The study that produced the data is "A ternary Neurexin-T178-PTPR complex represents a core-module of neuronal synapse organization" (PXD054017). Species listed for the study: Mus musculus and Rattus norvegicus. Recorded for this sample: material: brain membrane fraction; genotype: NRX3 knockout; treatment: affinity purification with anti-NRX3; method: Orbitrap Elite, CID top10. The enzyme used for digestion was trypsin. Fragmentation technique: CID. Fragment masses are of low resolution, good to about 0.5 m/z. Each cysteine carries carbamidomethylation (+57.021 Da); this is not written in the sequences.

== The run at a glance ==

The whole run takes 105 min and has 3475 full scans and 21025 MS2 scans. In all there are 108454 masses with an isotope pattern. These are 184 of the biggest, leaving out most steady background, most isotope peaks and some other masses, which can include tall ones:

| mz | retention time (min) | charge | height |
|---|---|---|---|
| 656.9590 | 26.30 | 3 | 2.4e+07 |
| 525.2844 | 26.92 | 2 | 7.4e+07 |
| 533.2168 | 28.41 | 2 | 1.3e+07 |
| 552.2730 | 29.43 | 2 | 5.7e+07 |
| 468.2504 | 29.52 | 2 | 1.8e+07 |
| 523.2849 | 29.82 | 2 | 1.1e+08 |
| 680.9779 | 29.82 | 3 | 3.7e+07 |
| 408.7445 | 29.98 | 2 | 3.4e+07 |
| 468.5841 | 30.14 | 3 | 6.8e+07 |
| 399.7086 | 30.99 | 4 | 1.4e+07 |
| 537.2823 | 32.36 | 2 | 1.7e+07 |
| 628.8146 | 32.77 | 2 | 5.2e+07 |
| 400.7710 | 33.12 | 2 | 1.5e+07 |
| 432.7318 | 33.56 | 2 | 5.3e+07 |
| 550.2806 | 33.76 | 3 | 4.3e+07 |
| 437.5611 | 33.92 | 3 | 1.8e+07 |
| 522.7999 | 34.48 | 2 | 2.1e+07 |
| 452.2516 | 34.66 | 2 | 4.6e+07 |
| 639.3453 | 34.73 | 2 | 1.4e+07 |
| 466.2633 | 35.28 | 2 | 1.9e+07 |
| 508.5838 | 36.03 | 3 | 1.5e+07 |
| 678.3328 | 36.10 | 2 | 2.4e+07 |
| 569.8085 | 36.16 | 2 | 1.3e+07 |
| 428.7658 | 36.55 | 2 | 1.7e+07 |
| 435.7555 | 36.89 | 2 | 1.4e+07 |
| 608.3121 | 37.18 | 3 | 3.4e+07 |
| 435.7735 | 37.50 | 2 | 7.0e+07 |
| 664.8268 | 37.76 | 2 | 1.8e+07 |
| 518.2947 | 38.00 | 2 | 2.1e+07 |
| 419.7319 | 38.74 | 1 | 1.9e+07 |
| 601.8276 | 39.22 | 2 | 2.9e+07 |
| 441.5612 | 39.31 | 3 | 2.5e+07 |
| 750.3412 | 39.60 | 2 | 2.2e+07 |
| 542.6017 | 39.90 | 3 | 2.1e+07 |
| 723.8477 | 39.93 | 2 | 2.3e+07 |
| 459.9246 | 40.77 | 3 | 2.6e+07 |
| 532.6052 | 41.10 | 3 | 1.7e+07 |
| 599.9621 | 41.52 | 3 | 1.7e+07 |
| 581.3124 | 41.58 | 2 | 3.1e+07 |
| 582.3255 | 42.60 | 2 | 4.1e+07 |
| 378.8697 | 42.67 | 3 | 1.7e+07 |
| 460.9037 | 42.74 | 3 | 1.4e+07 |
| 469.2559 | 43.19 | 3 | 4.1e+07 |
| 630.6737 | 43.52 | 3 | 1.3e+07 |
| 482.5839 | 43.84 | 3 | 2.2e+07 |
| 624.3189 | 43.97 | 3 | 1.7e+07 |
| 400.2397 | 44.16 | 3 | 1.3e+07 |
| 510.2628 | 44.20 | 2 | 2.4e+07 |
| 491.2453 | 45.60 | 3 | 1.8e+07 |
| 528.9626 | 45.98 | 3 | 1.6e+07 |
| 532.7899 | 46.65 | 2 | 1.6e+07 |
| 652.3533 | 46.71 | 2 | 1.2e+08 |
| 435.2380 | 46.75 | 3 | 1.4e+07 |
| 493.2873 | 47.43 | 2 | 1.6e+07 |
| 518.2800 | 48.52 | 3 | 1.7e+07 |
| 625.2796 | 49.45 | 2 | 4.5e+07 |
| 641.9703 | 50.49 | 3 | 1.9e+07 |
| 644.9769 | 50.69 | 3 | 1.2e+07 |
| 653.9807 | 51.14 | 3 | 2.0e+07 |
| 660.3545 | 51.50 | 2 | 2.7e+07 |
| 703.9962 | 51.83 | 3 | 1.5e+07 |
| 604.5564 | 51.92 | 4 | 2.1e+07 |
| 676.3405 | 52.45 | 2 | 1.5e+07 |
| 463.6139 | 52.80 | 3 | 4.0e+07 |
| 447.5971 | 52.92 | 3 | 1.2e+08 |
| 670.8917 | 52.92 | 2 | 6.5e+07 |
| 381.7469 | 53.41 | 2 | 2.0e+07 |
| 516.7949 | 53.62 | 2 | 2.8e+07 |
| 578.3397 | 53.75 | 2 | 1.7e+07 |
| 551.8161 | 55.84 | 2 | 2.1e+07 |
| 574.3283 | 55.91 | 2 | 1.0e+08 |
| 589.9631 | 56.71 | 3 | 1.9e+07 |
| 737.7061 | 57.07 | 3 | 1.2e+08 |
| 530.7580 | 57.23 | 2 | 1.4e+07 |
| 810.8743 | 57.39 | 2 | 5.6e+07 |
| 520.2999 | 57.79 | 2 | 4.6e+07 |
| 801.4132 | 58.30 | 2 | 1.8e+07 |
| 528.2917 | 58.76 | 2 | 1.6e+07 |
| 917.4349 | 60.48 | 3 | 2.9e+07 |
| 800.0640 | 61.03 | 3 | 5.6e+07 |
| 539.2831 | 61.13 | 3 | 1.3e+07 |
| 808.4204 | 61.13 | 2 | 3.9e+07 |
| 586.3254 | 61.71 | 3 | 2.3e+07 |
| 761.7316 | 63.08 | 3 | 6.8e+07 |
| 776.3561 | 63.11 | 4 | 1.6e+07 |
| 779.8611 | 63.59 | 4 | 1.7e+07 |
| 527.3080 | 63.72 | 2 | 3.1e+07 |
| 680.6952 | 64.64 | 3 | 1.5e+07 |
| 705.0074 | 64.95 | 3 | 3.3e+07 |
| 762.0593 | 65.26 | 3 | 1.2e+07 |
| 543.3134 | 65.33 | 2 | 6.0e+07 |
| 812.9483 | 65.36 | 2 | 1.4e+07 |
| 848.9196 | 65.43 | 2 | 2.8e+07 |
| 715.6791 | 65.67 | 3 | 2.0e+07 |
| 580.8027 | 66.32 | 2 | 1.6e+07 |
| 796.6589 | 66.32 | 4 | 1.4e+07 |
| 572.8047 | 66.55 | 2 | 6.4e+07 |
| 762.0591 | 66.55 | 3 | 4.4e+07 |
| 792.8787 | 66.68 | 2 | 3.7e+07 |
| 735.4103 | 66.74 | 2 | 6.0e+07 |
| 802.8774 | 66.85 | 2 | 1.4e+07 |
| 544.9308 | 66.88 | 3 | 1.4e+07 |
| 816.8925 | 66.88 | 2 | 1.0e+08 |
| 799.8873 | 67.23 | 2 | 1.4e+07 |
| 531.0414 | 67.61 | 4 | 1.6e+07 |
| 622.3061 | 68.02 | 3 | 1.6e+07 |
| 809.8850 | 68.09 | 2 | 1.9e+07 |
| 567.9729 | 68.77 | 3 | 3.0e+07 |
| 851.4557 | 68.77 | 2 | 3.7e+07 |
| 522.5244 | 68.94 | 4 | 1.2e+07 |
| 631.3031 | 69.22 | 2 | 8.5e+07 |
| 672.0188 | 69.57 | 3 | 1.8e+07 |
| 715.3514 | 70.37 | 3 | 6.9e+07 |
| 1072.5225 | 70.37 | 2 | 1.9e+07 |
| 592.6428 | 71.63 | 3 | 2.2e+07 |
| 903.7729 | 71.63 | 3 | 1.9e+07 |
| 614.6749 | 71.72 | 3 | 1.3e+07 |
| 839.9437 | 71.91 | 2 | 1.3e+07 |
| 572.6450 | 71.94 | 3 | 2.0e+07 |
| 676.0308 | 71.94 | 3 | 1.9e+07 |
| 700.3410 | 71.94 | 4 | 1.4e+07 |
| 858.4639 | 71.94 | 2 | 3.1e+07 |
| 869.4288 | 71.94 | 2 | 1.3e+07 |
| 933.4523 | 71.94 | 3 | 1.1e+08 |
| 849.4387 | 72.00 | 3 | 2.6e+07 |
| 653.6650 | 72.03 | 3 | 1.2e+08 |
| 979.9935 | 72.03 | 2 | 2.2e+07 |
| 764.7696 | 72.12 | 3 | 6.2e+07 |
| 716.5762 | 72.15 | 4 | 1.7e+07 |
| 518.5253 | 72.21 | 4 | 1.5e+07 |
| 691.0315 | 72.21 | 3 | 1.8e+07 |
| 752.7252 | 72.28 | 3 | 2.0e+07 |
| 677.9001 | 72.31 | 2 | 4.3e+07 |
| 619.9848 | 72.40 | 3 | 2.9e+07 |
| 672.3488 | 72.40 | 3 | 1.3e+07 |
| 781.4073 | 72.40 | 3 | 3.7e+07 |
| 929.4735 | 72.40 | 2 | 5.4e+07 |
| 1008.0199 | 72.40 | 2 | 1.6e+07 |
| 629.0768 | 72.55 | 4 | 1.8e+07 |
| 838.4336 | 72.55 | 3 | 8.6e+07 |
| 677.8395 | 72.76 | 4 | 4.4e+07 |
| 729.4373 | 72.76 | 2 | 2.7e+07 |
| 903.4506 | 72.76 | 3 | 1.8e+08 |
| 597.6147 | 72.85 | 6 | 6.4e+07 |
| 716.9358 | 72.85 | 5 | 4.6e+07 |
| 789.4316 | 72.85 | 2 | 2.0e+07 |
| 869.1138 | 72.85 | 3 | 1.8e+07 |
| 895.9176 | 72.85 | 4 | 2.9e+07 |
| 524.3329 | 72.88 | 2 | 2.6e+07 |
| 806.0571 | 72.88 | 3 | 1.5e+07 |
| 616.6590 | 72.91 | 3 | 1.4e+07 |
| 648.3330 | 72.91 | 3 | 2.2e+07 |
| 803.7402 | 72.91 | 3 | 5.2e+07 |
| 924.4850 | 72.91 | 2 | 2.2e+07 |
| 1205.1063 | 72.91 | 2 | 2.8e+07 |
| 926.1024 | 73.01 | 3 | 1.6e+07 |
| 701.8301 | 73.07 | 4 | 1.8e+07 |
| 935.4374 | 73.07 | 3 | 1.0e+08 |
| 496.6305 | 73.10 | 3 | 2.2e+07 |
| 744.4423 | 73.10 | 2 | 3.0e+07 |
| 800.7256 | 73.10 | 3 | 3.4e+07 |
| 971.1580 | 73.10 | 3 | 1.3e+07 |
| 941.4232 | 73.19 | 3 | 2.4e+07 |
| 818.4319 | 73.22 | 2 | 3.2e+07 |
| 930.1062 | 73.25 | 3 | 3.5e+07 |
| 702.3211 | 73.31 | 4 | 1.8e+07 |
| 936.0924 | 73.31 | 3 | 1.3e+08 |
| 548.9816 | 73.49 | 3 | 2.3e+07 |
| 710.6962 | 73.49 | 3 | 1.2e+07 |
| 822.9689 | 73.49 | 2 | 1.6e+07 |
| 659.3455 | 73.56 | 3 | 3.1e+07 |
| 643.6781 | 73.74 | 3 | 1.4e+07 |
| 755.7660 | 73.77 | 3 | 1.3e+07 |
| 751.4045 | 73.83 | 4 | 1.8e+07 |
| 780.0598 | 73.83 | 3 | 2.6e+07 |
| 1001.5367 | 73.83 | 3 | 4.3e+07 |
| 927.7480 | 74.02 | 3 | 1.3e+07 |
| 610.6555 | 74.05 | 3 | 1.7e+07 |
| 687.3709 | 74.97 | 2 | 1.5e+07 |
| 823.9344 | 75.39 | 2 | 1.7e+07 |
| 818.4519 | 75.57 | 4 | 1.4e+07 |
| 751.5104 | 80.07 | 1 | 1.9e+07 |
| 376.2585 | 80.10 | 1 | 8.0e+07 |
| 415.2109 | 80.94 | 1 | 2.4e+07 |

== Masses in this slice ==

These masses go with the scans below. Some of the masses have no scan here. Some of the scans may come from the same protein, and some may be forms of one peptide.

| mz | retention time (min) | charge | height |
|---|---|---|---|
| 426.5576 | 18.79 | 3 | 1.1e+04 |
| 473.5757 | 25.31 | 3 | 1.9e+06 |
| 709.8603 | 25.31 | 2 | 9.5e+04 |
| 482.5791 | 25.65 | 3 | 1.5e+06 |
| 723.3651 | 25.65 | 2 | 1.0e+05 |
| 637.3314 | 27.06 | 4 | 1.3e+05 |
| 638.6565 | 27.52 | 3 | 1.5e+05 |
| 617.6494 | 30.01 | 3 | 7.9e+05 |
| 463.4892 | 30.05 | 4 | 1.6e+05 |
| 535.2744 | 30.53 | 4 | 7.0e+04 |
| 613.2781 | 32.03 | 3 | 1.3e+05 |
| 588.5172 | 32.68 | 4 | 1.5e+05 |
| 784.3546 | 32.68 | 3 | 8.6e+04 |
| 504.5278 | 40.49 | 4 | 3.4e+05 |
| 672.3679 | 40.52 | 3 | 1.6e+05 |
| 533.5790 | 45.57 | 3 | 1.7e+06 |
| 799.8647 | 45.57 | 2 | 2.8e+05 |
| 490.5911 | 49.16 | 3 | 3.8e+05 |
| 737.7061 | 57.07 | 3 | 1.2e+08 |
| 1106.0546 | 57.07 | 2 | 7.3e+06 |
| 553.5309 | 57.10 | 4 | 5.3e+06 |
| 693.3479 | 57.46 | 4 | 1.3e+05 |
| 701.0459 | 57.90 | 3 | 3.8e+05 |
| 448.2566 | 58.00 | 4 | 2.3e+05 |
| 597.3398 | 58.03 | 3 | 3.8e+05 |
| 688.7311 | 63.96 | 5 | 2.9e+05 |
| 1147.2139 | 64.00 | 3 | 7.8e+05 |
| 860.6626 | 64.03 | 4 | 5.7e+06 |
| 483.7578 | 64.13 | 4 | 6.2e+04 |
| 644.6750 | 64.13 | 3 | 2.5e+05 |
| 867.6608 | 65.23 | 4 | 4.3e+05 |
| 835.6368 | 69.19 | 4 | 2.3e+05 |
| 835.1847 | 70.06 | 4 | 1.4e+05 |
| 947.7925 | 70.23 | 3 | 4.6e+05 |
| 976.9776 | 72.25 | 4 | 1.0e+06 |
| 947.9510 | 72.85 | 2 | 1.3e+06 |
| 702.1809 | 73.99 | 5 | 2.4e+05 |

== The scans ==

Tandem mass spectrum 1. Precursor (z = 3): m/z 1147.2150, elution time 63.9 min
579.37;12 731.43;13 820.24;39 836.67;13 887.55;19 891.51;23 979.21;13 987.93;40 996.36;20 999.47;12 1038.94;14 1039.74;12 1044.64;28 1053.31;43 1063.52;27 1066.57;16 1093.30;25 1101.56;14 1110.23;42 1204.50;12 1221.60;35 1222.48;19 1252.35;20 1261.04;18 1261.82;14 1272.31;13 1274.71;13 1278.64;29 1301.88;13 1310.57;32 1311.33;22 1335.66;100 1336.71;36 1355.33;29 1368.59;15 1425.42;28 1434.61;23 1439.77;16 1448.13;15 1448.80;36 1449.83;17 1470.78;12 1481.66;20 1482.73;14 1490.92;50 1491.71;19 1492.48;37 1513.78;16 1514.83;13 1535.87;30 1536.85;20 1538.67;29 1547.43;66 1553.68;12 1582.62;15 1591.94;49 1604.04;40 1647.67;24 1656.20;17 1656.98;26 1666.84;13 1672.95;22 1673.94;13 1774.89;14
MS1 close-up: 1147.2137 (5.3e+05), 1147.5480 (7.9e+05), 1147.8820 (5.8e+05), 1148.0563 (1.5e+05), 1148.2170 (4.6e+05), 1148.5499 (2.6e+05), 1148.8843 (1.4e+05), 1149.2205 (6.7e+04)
Suggested sequence: KEAESCDCLQGFQLTHSLGGGTGSGMGTLLISK
Probability: 99%
Peaks accounted for:
y7: 731.43
y11: 1063.52
y13: 1221.60
y14: 1278.64
y15: 1335.66
y16: 1448.80
y17: 1535.87
y18: 1672.95
y19 2+: 887.55
y26 2+: 1310.57
y27 2+: 1368.59
y28 2+: 1448.13
y31 2+: 1591.94
y32 2+: 1656.20
b7: 820.24
b9: 1093.30
b13: 1553.68
b14: 1666.84
b17 2+: 996.36
b18 2+: 1053.31
b24 2+: 1261.04
b26 2+: 1355.33
b28 2+: 1434.61
b29 2+: 1490.92
b30 2+: 1547.43
b31 2+: 1604.04
b29-H2O 2+: 1481.66
y23 2+ or b20 2+: 1110.23
b10-NH3 or y13-NH3: 1204.50
b12 or b28-H2O 2+: 1425.42
y13 13C: 1222.48
y15 13C: 1336.71
y16 13C: 1449.83
y17 13C: 1536.85
y18 13C: 1673.94

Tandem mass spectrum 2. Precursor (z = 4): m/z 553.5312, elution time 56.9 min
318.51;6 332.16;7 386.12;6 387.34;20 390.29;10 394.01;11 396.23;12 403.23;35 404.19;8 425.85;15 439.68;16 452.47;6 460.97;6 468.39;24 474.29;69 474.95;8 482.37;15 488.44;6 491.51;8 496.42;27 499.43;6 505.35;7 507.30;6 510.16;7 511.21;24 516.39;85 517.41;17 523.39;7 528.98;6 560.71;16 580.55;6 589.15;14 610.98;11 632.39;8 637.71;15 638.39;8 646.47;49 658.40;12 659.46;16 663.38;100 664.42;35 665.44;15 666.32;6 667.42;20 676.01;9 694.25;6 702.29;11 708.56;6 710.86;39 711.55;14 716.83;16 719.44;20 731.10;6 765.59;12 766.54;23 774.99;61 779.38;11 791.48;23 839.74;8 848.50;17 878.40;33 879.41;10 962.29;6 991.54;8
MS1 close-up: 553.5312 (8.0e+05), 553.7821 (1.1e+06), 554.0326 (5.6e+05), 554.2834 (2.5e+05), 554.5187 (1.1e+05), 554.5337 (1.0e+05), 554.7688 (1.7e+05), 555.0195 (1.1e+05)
Suggested sequence: LGEHNIDVLEGNEQFINAAK
Probability: 99%
Peaks accounted for:
y4: 403.23
y5: 516.39
y6: 663.38
y7: 791.48
y7 2+: 396.23
y8 2+: 460.97
y11 2+: 610.98
y12 2+: 667.42
y13 2+: 716.83
b7: 779.38
b7 2+: 390.29
b8: 878.40
b8 2+: 439.68
b9: 991.54
b9 2+: 496.42
b10 2+: 560.71
b12 2+: 646.47
b13 2+: 710.86
b15 2+: 848.50
y4 13C: 404.19
y5 13C: 517.41
b8 13C: 879.41

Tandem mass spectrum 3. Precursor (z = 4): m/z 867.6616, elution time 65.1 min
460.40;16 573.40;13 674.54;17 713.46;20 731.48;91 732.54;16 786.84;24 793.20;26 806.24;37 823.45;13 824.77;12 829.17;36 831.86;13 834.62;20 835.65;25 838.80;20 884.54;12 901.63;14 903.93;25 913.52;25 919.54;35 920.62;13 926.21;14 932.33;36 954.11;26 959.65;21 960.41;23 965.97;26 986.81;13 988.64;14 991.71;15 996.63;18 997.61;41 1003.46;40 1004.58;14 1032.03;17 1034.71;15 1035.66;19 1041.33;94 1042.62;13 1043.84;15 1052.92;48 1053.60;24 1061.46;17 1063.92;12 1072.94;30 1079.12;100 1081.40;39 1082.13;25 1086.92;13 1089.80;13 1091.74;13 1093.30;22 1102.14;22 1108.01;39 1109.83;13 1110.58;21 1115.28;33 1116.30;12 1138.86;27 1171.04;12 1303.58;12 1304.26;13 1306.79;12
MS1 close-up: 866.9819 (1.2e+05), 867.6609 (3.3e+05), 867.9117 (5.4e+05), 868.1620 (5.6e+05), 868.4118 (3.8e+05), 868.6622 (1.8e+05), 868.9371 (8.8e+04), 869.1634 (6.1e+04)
Suggested sequence: not identified

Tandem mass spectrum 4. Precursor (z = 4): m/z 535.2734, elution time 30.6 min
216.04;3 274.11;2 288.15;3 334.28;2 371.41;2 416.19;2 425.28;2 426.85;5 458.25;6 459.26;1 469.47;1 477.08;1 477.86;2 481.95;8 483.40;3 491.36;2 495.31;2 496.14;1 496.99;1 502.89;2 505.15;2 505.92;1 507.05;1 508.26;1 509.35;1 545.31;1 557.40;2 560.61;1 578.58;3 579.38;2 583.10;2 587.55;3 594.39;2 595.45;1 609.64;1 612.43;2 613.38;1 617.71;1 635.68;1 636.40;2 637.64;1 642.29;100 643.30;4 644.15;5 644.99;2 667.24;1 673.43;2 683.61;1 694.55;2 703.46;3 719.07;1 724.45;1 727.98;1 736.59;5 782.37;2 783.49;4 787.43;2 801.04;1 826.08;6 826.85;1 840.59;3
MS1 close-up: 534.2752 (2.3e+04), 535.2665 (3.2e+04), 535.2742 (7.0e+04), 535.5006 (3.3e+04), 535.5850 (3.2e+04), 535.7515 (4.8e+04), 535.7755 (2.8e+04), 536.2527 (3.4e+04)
Suggested sequence: MRHLEGQLEEKNQELQR
Probability: 99%
Peaks accounted for:
y3: 416.19
y7 2+: 458.25
y9 2+: 587.55
y10 2+: 644.15
y12 2+: 736.59
b2: 288.15
b7 2+: 426.85
b10 2+: 612.43

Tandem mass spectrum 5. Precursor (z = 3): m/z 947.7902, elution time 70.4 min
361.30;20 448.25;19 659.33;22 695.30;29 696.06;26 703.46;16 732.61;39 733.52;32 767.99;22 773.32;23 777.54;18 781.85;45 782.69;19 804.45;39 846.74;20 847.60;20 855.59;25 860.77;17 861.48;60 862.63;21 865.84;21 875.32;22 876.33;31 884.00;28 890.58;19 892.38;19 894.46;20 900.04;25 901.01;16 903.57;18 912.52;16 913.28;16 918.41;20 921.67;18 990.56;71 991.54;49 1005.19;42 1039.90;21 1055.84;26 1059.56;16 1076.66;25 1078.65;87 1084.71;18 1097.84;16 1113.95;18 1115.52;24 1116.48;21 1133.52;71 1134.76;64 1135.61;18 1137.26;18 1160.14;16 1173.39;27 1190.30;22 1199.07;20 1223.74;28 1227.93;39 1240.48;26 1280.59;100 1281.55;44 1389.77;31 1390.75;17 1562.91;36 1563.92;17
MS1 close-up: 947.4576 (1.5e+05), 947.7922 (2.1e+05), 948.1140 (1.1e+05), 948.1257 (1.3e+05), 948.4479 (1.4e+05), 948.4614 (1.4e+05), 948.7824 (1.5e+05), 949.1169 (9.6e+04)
Suggested sequence: unidentified

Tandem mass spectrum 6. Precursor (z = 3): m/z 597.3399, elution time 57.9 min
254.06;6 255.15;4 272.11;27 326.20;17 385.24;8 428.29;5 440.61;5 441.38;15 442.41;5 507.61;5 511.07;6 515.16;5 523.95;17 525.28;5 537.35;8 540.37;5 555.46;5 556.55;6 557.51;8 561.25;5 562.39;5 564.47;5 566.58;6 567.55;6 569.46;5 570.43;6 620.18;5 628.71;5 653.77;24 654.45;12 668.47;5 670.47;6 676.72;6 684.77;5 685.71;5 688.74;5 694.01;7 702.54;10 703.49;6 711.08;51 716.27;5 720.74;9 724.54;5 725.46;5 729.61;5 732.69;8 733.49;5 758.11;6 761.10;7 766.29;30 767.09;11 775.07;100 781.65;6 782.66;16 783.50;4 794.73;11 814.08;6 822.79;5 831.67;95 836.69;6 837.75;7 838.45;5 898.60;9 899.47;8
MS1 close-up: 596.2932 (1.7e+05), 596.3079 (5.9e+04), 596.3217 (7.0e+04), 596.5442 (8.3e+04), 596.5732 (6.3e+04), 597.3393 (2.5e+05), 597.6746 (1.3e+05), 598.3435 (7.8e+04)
Suggested sequence: KLQNFLYNVLERPR
Probability: 99%
Peaks accounted for:
y2: 272.11
y3: 428.29
y4: 557.51
y5: 670.47
y6 2+: 385.24
y8 2+: 523.95
y10 2+: 653.77
y11 2+: 711.08
y12 2+: 775.07
y13 2+: 831.67

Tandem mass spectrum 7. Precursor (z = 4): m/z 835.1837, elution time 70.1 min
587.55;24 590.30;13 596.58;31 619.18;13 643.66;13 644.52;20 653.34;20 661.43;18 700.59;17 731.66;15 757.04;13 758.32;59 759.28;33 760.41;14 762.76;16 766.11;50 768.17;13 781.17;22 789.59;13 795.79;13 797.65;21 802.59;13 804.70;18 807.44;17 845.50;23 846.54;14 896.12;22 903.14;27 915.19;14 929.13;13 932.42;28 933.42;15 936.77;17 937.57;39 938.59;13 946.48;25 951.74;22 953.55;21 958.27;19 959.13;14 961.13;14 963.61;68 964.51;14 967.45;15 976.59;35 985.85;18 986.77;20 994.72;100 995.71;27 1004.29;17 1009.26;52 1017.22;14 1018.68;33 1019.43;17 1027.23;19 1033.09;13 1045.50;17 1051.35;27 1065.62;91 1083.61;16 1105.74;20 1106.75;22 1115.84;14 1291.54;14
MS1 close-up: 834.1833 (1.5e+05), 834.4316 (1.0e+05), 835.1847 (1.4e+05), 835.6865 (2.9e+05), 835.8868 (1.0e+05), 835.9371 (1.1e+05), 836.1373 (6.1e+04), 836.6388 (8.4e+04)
Suggested sequence: IIT(+27.99)HPNFNGNTLDNDIMLIKLSSPATLNSR
Probability: 35%
Other candidates: IITHPNFNGNT(+27.99)LDNDIMLIKLSSPATLNSR (confidence 30%); (+27.99)-IITHPNFNGNTLDNDIMLIKLSSPATLNSR (confidence 20%)
Positional isomers that this scan does not fully resolve.
Peaks accounted for under the best match:
y6: 661.43
y7: 758.32
y8: 845.50
y9: 932.42
y10: 1045.50
y14 2+: 766.11
y18 2+: 994.72
y19 2+: 1051.35
y5 or b5: 590.30
y7 13C: 759.28
y8 13C: 846.54
y9 13C: 933.42

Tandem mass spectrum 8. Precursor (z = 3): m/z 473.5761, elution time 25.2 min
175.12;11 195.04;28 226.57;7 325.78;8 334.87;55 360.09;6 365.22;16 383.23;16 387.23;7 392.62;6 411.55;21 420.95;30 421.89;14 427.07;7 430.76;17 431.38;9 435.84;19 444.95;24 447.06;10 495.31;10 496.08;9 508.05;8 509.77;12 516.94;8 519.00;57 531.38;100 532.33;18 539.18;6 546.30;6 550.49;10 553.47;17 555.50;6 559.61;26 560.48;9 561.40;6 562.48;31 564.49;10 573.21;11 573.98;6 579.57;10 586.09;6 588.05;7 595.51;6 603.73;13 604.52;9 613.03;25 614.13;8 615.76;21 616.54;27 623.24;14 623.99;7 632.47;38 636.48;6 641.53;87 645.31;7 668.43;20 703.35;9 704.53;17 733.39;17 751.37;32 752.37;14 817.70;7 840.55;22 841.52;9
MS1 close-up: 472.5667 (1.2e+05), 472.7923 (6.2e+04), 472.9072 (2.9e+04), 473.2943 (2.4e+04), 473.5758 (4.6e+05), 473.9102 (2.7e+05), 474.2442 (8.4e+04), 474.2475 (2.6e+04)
Suggested sequence: HGTSPVGDHGSLVR
Probability: 99%
Peaks accounted for:
y1: 175.12
y3: 387.23
y5: 531.38
y6: 668.43
y6 2+: 334.87
y8: 840.55
y8 2+: 420.95
y10 2+: 519.00
y11 2+: 562.48
y12 2+: 613.03
y13 2+: 641.53
b2: 195.04
b4: 383.23
b7: 636.48
b8: 751.37
b9 2+: 444.95
b11 2+: 516.94
y13-H2O 2+: 632.47
b4-H2O: 365.22
b8-H2O: 733.39
b9-H2O 2+: 435.84
b12-H2O 2+: 564.49
y5 13C: 532.33
b8 13C: 752.37
y8 13C: 841.52

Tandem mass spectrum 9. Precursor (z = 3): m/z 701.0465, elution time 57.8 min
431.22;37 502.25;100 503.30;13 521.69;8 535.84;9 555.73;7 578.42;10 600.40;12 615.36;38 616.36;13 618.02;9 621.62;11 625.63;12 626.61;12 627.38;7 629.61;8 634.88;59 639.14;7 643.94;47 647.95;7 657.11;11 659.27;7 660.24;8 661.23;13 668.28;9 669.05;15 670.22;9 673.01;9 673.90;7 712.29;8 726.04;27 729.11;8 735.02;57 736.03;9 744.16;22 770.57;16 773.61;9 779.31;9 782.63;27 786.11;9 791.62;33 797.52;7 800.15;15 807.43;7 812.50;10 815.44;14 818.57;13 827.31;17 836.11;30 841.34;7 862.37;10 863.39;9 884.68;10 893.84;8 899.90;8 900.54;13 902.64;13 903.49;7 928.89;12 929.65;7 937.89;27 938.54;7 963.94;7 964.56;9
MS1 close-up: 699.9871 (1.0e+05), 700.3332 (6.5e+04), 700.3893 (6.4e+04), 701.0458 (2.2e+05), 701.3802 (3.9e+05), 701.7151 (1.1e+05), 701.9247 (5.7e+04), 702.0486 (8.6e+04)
Suggested sequence: LLDTLRETQESLSLAQQR
Probability: 99%
Peaks accounted for:
y3: 431.22
y4: 502.25
y5: 615.36
y7: 815.44
y13 2+: 773.61
y16 2+: 937.89
b7: 841.34
b9 2+: 535.84
b10 2+: 600.40
b11 2+: 643.94
b13 2+: 744.16
b15 2+: 836.11
b16 2+: 899.90
b17 2+: 963.94
y7-H2O: 797.52
b11-H2O 2+: 634.88
b13-H2O 2+: 735.02
b14-H2O 2+: 791.62
y4 13C: 503.30
y5 13C: 616.36

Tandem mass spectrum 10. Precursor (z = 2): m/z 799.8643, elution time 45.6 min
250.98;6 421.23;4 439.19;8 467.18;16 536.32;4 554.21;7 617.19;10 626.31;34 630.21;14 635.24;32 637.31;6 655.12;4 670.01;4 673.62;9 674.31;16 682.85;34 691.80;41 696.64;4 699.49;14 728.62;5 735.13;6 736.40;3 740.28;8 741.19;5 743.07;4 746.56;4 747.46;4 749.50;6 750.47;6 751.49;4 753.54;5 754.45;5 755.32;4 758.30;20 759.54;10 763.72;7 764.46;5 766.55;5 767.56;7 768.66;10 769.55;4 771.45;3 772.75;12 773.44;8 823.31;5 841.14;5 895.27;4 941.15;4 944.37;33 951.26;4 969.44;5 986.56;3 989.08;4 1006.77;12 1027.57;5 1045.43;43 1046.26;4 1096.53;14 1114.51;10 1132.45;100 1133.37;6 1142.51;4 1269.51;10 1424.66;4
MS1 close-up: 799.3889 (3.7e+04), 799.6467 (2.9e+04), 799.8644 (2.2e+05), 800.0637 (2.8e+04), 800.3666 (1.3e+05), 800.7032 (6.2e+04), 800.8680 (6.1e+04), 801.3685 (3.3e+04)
Suggested sequence: TDLHSTWQYYER
Probability: 99%
Peaks accounted for:
y4: 630.21
y5: 758.30
y6: 944.37
y7: 1045.43
y8: 1132.45
y9: 1269.51
y9 2+: 635.24
y10 2+: 691.80
b5: 554.21
b6: 655.12
b8: 969.44
b11: 1424.66
y9-H2O 2+: 626.31
y10-H2O 2+: 682.85
b5-H2O: 536.32
b6-H2O: 637.31
b7-H2O: 823.31
a4: 439.19
y3 or b4: 467.18
b9-H2O or y8-H2O: 1114.51
y7 13C: 1046.26
y8 13C: 1133.37

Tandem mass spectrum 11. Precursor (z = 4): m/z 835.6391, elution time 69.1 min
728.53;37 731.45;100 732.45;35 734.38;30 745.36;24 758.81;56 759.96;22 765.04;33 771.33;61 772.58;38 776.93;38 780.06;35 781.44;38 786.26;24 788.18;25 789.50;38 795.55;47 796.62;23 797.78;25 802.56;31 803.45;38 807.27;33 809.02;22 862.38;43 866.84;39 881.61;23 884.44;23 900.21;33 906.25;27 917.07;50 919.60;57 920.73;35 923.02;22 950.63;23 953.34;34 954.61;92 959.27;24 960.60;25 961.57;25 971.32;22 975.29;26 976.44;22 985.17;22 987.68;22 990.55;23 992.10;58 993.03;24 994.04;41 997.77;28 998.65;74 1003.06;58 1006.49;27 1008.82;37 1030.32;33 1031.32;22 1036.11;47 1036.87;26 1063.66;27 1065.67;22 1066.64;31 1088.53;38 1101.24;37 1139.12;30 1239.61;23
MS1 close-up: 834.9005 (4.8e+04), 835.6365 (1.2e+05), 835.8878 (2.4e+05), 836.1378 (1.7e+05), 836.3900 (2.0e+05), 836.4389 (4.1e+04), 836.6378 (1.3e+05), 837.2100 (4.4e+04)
Suggested sequence: EAES(+27.99)CDCLQGFQLTHSLGGGTGSGMGTLLISK
Probability: 25%
Peaks accounted for:
y7: 731.45
y8: 862.38
y9: 919.60
y10: 1006.49
y11: 1063.66
b17 2+: 1003.06
b20 2+: 1088.53
b21 2+: 1139.12
b24 2+: 1239.61
b8-H2O: 975.29
y7 13C: 732.45
y9 13C: 920.73

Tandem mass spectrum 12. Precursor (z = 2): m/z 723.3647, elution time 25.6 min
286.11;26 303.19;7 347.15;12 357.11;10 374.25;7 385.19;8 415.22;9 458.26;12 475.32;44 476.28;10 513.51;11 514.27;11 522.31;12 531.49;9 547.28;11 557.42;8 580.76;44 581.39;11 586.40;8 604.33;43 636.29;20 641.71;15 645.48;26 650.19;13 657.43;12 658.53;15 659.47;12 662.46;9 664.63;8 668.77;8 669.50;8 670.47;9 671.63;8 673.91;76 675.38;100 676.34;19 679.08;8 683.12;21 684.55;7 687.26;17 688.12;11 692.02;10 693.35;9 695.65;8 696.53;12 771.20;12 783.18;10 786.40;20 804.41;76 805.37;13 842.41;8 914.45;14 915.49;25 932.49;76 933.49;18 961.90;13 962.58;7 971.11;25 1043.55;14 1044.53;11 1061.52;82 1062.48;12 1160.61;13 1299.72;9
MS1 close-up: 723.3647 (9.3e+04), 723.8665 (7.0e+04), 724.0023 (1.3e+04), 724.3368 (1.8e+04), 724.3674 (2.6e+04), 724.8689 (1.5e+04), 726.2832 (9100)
Suggested sequence: VGEVEQEAETARK
Probability: 99%
Peaks accounted for:
y2: 303.19
y3: 374.25
y4: 475.32
y5: 604.33
y6: 675.38
y7: 804.41
y8: 932.49
y9: 1061.52
y9 2+: 531.49
y10: 1160.61
y10 2+: 580.76
y11 2+: 645.48
y12 2+: 673.91
b3: 286.11
b4: 385.19
b5: 514.27
b8: 842.41
b12: 1299.72
y4-NH3: 458.26
y5-H2O: 586.40
y7-H2O: 786.40
y8-H2O: 914.45
y8-NH3: 915.49
y9-H2O: 1043.55
y4 13C: 476.28
y6 13C: 676.34
y7 13C: 805.37
y8 13C: 933.49
y9 13C: 1062.48

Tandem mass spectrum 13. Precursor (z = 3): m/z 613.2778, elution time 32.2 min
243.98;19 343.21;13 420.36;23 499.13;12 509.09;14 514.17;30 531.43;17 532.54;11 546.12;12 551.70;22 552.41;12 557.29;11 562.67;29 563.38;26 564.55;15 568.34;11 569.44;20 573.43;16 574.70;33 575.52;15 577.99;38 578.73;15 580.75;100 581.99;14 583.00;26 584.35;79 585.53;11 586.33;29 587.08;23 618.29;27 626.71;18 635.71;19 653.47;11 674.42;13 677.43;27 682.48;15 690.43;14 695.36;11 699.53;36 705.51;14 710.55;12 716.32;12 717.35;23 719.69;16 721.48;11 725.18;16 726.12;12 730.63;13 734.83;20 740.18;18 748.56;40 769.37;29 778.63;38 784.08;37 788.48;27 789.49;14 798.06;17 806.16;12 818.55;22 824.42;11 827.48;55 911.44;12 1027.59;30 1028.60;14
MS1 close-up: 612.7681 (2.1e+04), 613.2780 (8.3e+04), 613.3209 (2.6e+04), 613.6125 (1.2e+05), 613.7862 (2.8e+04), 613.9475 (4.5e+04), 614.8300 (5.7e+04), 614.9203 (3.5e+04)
Suggested sequence: no reliable match

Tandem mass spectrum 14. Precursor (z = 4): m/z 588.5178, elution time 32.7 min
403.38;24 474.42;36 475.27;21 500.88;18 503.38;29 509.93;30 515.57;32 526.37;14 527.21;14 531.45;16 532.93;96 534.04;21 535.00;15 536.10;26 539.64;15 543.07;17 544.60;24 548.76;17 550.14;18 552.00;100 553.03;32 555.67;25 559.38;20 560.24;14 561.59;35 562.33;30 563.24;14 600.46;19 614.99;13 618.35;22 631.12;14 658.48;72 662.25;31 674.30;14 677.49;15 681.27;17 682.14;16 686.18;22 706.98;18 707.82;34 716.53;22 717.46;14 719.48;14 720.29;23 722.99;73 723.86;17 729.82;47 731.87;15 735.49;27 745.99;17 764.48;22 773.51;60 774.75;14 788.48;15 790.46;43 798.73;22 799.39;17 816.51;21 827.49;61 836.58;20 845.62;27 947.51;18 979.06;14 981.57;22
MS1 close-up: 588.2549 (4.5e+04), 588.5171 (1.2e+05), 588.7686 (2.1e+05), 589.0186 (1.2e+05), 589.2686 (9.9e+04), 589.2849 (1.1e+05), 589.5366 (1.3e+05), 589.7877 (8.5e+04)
Suggested sequence: KMVSSEGSTESEHLEGMEAGQK
Probability: 99%
Peaks accounted for:
y7: 720.29
y11 2+: 614.99
y12 2+: 658.48
y13 2+: 722.99
y14 2+: 773.51
y16 2+: 845.62
b6: 662.25
b11 2+: 562.33
b15 2+: 816.51

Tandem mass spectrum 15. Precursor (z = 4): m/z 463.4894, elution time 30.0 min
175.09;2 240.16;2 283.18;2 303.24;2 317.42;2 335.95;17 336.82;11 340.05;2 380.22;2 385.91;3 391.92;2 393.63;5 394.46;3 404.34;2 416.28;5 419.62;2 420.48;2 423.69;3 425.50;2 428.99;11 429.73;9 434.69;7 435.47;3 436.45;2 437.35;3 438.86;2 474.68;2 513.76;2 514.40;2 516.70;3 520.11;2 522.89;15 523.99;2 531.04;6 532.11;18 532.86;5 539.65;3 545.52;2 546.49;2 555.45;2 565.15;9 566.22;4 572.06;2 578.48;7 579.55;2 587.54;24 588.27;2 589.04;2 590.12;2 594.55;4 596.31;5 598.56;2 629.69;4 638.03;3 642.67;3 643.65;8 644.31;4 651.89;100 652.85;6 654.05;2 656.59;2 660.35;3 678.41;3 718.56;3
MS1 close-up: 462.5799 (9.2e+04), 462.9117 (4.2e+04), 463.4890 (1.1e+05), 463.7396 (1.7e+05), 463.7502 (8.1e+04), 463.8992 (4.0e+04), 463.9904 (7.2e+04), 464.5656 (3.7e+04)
Suggested sequence: HLEGQLEEKNQELQR
Probability: 99%
Peaks accounted for:
y3: 416.28
y8 2+: 522.89
y9 2+: 587.54
y10 2+: 643.65
y10 3+: 429.73
b3: 380.22
b4: 437.35
b5: 565.15
b6: 678.41
b6-H2O: 660.35
b5 13C: 566.22

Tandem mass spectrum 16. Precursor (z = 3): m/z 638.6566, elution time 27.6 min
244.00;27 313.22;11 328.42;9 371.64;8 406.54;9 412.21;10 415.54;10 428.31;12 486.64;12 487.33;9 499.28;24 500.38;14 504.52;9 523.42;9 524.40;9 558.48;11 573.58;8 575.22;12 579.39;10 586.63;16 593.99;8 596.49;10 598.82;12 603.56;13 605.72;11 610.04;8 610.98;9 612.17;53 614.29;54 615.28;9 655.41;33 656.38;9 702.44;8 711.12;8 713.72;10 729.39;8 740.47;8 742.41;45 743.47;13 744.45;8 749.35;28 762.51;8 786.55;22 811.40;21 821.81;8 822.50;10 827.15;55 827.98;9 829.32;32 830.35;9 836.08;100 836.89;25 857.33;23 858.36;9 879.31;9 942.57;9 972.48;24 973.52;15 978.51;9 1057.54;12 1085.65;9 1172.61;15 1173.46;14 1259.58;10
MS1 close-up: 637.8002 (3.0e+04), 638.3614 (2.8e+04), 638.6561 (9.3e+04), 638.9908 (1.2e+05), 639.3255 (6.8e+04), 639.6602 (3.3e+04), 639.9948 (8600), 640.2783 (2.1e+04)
Suggested sequence: RSPSADQSLDDSPSKVPK
Probability: 99%
Peaks accounted for:
y5: 558.48
y6: 655.41
y6 2+: 328.42
y8: 857.33
y9: 972.48
y9 2+: 486.64
y10: 1085.65
y17 2+: 879.31
b4: 428.31
b5: 499.28
b6: 614.29
b8: 829.32
b9: 942.57
b10: 1057.54
b12: 1259.58
b15 2+: 786.55
b8-H2O: 811.40
a3: 313.22
b2 or y2: 244.00
y7 or b7: 742.41
b16-H2O 2+ or y16-H2O 2+: 827.15
y16 2+ or b16 2+: 836.08
y11 or b11: 1172.61
b6 13C: 615.28
y6 13C: 656.38
b8 13C: 830.35
y8 13C: 858.36
y9 13C: 973.52

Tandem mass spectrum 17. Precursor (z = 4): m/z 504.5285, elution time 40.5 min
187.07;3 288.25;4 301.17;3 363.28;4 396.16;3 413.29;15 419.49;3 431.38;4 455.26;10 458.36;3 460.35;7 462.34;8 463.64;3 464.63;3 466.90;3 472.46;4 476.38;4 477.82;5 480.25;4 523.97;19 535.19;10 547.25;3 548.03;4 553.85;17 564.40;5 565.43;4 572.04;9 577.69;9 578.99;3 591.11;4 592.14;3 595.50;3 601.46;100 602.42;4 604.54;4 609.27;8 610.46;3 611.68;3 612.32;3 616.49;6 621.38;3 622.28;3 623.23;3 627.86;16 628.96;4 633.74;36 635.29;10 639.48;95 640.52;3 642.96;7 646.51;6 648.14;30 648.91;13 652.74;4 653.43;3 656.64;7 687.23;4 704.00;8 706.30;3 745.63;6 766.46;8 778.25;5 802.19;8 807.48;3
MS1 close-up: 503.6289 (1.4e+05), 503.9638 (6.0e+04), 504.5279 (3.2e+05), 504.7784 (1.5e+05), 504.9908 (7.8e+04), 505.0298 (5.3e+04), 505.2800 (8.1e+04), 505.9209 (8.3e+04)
Suggested sequence: VNAQIGKEEPSFVNINKK
Probability: 99%
Peaks accounted for:
y5: 616.49
y9 2+: 523.97
y14 2+: 802.19
y14 3+: 535.19
y16 3+: 601.46
y17 3+: 639.48
b4: 413.29
b11 2+ or y15 3+: 577.69

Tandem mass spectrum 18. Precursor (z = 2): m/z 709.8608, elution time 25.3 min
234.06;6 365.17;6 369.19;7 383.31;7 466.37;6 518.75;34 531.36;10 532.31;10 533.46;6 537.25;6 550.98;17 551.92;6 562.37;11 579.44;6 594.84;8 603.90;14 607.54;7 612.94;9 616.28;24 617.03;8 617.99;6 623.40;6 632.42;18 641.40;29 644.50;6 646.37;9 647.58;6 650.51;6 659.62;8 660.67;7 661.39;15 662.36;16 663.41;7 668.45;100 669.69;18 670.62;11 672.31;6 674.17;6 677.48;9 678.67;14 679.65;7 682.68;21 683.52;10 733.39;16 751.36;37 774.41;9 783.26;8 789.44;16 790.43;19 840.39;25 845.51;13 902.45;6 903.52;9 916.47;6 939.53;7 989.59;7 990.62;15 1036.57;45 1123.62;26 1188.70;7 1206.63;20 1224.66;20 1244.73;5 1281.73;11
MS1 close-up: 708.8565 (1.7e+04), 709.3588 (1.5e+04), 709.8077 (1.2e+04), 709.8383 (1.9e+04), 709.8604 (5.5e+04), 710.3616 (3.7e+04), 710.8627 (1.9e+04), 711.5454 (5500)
Same neutral mass as scan 8, at another charge and at about the same time. Shared peaks include that scan's b8, y5, y6, y8, y10 2+, y11 2+, y12 2+ and y13 2+.
Suggested sequence: HGTSPVGDHGSLVR
Probability: 99%
Peaks accounted for:
y5: 531.36
y6: 668.45
y8: 840.39
y9: 939.53
y10: 1036.57
y10 2+: 518.75
y11: 1123.62
y11 2+: 562.37
y12: 1224.66
y12 2+: 612.94
y13: 1281.73
y13 2+: 641.40
b6: 579.44
b8: 751.36
b13: 1244.73
y3-H2O: 369.19
y6-H2O: 650.51
y12-H2O: 1206.63
b4-H2O: 365.17
b8-H2O: 733.39

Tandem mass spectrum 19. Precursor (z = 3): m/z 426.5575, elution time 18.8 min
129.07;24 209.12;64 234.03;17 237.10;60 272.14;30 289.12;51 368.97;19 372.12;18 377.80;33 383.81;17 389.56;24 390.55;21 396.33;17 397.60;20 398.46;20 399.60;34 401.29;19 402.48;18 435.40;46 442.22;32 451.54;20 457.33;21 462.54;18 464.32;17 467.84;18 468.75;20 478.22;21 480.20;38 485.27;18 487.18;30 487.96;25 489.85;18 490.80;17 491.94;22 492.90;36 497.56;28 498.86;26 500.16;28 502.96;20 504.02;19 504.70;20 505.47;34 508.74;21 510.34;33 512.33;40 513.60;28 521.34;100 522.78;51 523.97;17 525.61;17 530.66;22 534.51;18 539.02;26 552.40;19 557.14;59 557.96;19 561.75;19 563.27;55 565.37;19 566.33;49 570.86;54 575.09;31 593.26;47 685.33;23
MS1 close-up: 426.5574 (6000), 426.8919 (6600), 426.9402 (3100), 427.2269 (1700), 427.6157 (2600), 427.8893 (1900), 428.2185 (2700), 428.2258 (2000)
Suggested sequence: HVGDALKDHASK
Probability: 99%
Peaks accounted for:
y2: 234.03
y4: 442.22
y5: 557.14
y6: 685.33
y7 2+: 399.60
y8 2+: 435.40
y9 2+: 492.90
y10 2+: 521.34
y11 2+: 570.86
b2: 237.10
b5: 480.20
b6: 593.26
b9 2+: 487.18
b10 2+: 522.78
b11 2+: 566.33
y1-H2O: 129.07
a2: 209.12
y5 13C: 557.96

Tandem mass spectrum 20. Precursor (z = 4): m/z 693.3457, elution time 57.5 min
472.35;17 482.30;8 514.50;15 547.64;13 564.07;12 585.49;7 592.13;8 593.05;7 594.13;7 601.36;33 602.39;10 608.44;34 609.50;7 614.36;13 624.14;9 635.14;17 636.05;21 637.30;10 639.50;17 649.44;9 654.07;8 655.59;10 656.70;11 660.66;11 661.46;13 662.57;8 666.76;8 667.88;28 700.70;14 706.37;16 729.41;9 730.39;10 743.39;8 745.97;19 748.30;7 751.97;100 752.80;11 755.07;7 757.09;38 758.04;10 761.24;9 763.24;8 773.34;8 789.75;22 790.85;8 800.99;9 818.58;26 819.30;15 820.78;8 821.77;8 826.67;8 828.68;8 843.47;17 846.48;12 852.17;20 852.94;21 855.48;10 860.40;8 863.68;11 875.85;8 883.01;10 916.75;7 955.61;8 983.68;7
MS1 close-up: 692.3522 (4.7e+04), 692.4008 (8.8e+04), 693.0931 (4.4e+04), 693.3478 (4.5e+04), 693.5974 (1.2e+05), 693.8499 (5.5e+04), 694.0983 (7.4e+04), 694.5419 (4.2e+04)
Suggested sequence: ESTSIHDMNDKLENELANKEAILR
Probability: 99%
Peaks accounted for:
y4: 472.35
y5: 601.36
y6: 729.41
y7: 843.47
y13 2+: 757.09
y19 3+: 751.97
y5 13C: 602.39

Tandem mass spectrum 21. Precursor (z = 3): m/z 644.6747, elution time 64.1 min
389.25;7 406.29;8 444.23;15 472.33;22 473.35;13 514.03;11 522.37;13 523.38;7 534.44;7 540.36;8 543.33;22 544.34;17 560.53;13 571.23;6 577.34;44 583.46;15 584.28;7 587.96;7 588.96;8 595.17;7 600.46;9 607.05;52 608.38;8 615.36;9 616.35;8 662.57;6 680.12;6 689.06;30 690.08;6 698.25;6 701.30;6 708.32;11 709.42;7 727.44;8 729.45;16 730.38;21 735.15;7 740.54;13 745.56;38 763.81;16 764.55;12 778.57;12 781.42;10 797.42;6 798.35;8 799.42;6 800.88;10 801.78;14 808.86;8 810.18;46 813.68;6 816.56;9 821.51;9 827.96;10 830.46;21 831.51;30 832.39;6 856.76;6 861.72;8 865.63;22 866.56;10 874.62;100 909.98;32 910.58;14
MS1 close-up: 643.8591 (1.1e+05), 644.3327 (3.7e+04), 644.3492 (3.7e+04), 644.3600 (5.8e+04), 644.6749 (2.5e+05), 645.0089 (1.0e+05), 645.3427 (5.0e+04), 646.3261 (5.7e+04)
Suggested sequence: LAEEIEKLRSELDQMK
Probability: 99%
Peaks accounted for:
y3: 406.29
y9 2+: 560.53
y11 2+: 689.06
y12 2+: 745.56
y13 2+: 810.18
y14 2+: 874.62
y15 2+: 909.98
y15 3+: 607.05
b14 2+: 827.96
y3-NH3: 389.25

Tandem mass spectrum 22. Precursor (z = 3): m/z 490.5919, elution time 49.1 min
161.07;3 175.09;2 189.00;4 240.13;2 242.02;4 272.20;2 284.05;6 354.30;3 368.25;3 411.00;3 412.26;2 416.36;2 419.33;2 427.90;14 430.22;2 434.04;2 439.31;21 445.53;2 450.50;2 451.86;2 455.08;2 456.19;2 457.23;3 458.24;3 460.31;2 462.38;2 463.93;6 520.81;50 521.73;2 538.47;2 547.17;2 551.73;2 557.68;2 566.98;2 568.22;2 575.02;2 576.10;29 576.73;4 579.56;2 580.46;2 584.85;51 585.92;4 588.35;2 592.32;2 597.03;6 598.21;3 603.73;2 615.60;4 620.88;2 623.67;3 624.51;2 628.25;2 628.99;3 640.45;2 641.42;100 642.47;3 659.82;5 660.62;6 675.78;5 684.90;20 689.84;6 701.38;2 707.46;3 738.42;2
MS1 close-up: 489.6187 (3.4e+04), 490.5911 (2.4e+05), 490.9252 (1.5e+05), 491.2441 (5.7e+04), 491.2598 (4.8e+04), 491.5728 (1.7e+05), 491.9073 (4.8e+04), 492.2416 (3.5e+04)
Suggested sequence: TSLQYGIMCLKR
Probability: 99%
Peaks accounted for:
y7 2+: 439.31
y8 2+: 520.81
y9 2+: 584.85
y10 2+: 641.42
y10 3+: 427.90
y11 2+: 684.90
b2: 189.00
b4: 430.22
b3-H2O: 284.05
a2: 161.07
y4 or b5-NH3: 576.10

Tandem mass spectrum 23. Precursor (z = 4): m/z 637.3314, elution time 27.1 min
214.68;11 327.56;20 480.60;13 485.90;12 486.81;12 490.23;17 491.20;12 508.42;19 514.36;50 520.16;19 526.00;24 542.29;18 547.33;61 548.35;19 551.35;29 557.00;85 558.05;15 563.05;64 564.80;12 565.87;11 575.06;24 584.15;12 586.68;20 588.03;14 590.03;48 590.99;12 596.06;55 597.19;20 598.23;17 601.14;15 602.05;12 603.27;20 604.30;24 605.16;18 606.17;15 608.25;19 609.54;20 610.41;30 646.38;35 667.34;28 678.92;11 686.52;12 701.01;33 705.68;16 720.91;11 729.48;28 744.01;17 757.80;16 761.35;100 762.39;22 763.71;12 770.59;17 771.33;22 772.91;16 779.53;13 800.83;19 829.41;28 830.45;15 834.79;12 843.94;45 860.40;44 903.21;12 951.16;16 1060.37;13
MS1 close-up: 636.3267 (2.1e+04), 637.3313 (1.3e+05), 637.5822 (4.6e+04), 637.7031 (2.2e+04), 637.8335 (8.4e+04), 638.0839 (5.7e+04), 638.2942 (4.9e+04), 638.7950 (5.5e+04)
Suggested sequence: RRDPEPQKPPAGAGTQVDVGGSAQK
Probability: 99%
Peaks accounted for:
y5: 490.23
y6: 547.33
y7: 646.38
y8: 761.35
y9: 860.40
y13 2+: 609.54
y17 2+: 770.59
y18 3+: 557.00
y22 2+: 1060.37
b3 2+: 214.68
b13 2+: 701.01
b14 2+: 729.48
b16 2+: 843.94
b16 3+: 563.05
b17 3+: 596.06
b18 2+: 951.16
y18 2+ or b16-H2O 2+: 834.79
y6 13C: 548.35
y8 13C: 762.39

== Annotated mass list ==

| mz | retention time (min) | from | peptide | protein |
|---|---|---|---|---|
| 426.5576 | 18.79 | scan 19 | HVGDALKDHASK | Trpm3 |
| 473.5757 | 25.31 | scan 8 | HGTSPVGDHGSLVR | Kcnq2 |
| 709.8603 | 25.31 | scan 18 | HGTSPVGDHGSLVR | Kcnq2 |
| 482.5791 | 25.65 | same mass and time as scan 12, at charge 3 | VGEVEQEAETARK | Ppfia2 |
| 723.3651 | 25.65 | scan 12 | VGEVEQEAETARK | Ppfia2 |
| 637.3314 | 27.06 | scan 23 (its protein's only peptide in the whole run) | RRDPEPQKPPAGAGTQVDVGGSAQK | Sowahb (rests on one peptide) |
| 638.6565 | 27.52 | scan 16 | RSPSADQSLDDSPSKVPK | Kcnq2 |
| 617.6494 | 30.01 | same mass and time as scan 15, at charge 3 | HLEGQLEEKNQELQR | Ppfia2 |
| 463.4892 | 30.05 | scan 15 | HLEGQLEEKNQELQR | Ppfia2 |
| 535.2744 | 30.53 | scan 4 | MRHLEGQLEEKNQELQR | Ppfia2 |
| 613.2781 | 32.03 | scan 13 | unknown | - |
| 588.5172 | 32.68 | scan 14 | KMVSSEGSTESEHLEGMEAGQK | Ppfia2 |
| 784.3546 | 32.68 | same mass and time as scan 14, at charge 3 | KMVSSEGSTESEHLEGMEAGQK | Ppfia2 |
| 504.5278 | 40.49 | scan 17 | VNAQIGKEEPSFVNINKK | Epb41l4b |
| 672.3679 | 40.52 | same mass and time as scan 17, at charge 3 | VNAQIGKEEPSFVNINKK | Epb41l4b |
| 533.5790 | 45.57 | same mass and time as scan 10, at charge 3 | TDLHSTWQYYER | Kcnq2 |
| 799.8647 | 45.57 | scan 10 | TDLHSTWQYYER | Kcnq2 |
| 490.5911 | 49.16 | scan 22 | TSLQYGIMCLKR | Ppfia2 (or a close relative) |
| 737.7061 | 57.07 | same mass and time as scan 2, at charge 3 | LGEHNIDVLEGNEQFINAAK | Trypsin (P00761) of Sus scrofa, a contaminant |
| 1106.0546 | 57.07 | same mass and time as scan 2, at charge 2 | LGEHNIDVLEGNEQFINAAK | Trypsin (P00761) of Sus scrofa, a contaminant |
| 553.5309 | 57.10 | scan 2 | LGEHNIDVLEGNEQFINAAK | Trypsin (P00761) of Sus scrofa, a contaminant |
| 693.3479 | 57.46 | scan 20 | ESTSIHDMNDKLENELANKEAILR | Ppfia2 |
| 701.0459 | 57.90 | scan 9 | LLDTLRETQESLSLAQQR | Ppfia2 |
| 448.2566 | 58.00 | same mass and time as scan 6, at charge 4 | KLQNFLYNVLERPR | Kcnq2 |
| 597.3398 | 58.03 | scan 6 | KLQNFLYNVLERPR | Kcnq2 |
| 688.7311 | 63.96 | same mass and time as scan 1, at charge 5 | KEAESCDCLQGFQLTHSLGGGTGSGMGTLLISK | Tubb4b (or a close relative) |
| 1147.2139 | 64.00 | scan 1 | KEAESCDCLQGFQLTHSLGGGTGSGMGTLLISK | Tubb4b (or a close relative) |
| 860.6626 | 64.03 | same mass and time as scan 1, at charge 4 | KEAESCDCLQGFQLTHSLGGGTGSGMGTLLISK | Tubb4b (or a close relative) |
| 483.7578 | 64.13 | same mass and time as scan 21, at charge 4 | LAEEIEKLRSELDQMK | Ppfia2 |
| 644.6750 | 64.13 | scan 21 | LAEEIEKLRSELDQMK | Ppfia2 |
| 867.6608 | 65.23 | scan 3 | unknown | - |
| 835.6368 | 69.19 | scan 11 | EAES(+27.99)CDCLQGFQLTHSLGGGTGSGMGTLLISK (only a guess) | Tubb4b (or a close relative), if the peptide is right |
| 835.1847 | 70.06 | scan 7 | IIT(+27.99)HPNFNGNTLDNDIMLIKLSSPATLNSR (only a guess) | Trypsin (P00761) of Sus scrofa, a contaminant, if the peptide is right |
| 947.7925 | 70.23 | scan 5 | unknown | - |
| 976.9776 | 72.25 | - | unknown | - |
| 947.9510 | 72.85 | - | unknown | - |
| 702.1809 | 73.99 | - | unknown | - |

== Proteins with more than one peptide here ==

- Scans 4, 9, 12, 14, 15, 20, 21 and 22: 8 peptides of Liprin-alpha-2 (Ppfia2, Q8BSS9, Mus musculus). These scans cover residues 45-62, 229-250, 298-310, 353-376, 434-450, 518-533 and 1072-1083 of its 1257 residues. 1 of the peptides could also come from a close relative.
- Scans 6, 8, 10, 16 and 18: 4 peptides of Potassium voltage-gated channel subfamily KQT member 2 (Kcnq2, O88943, Rattus norvegicus). These scans cover residues 76-89, 354-365, 447-464 and 708-721 of its 852 residues.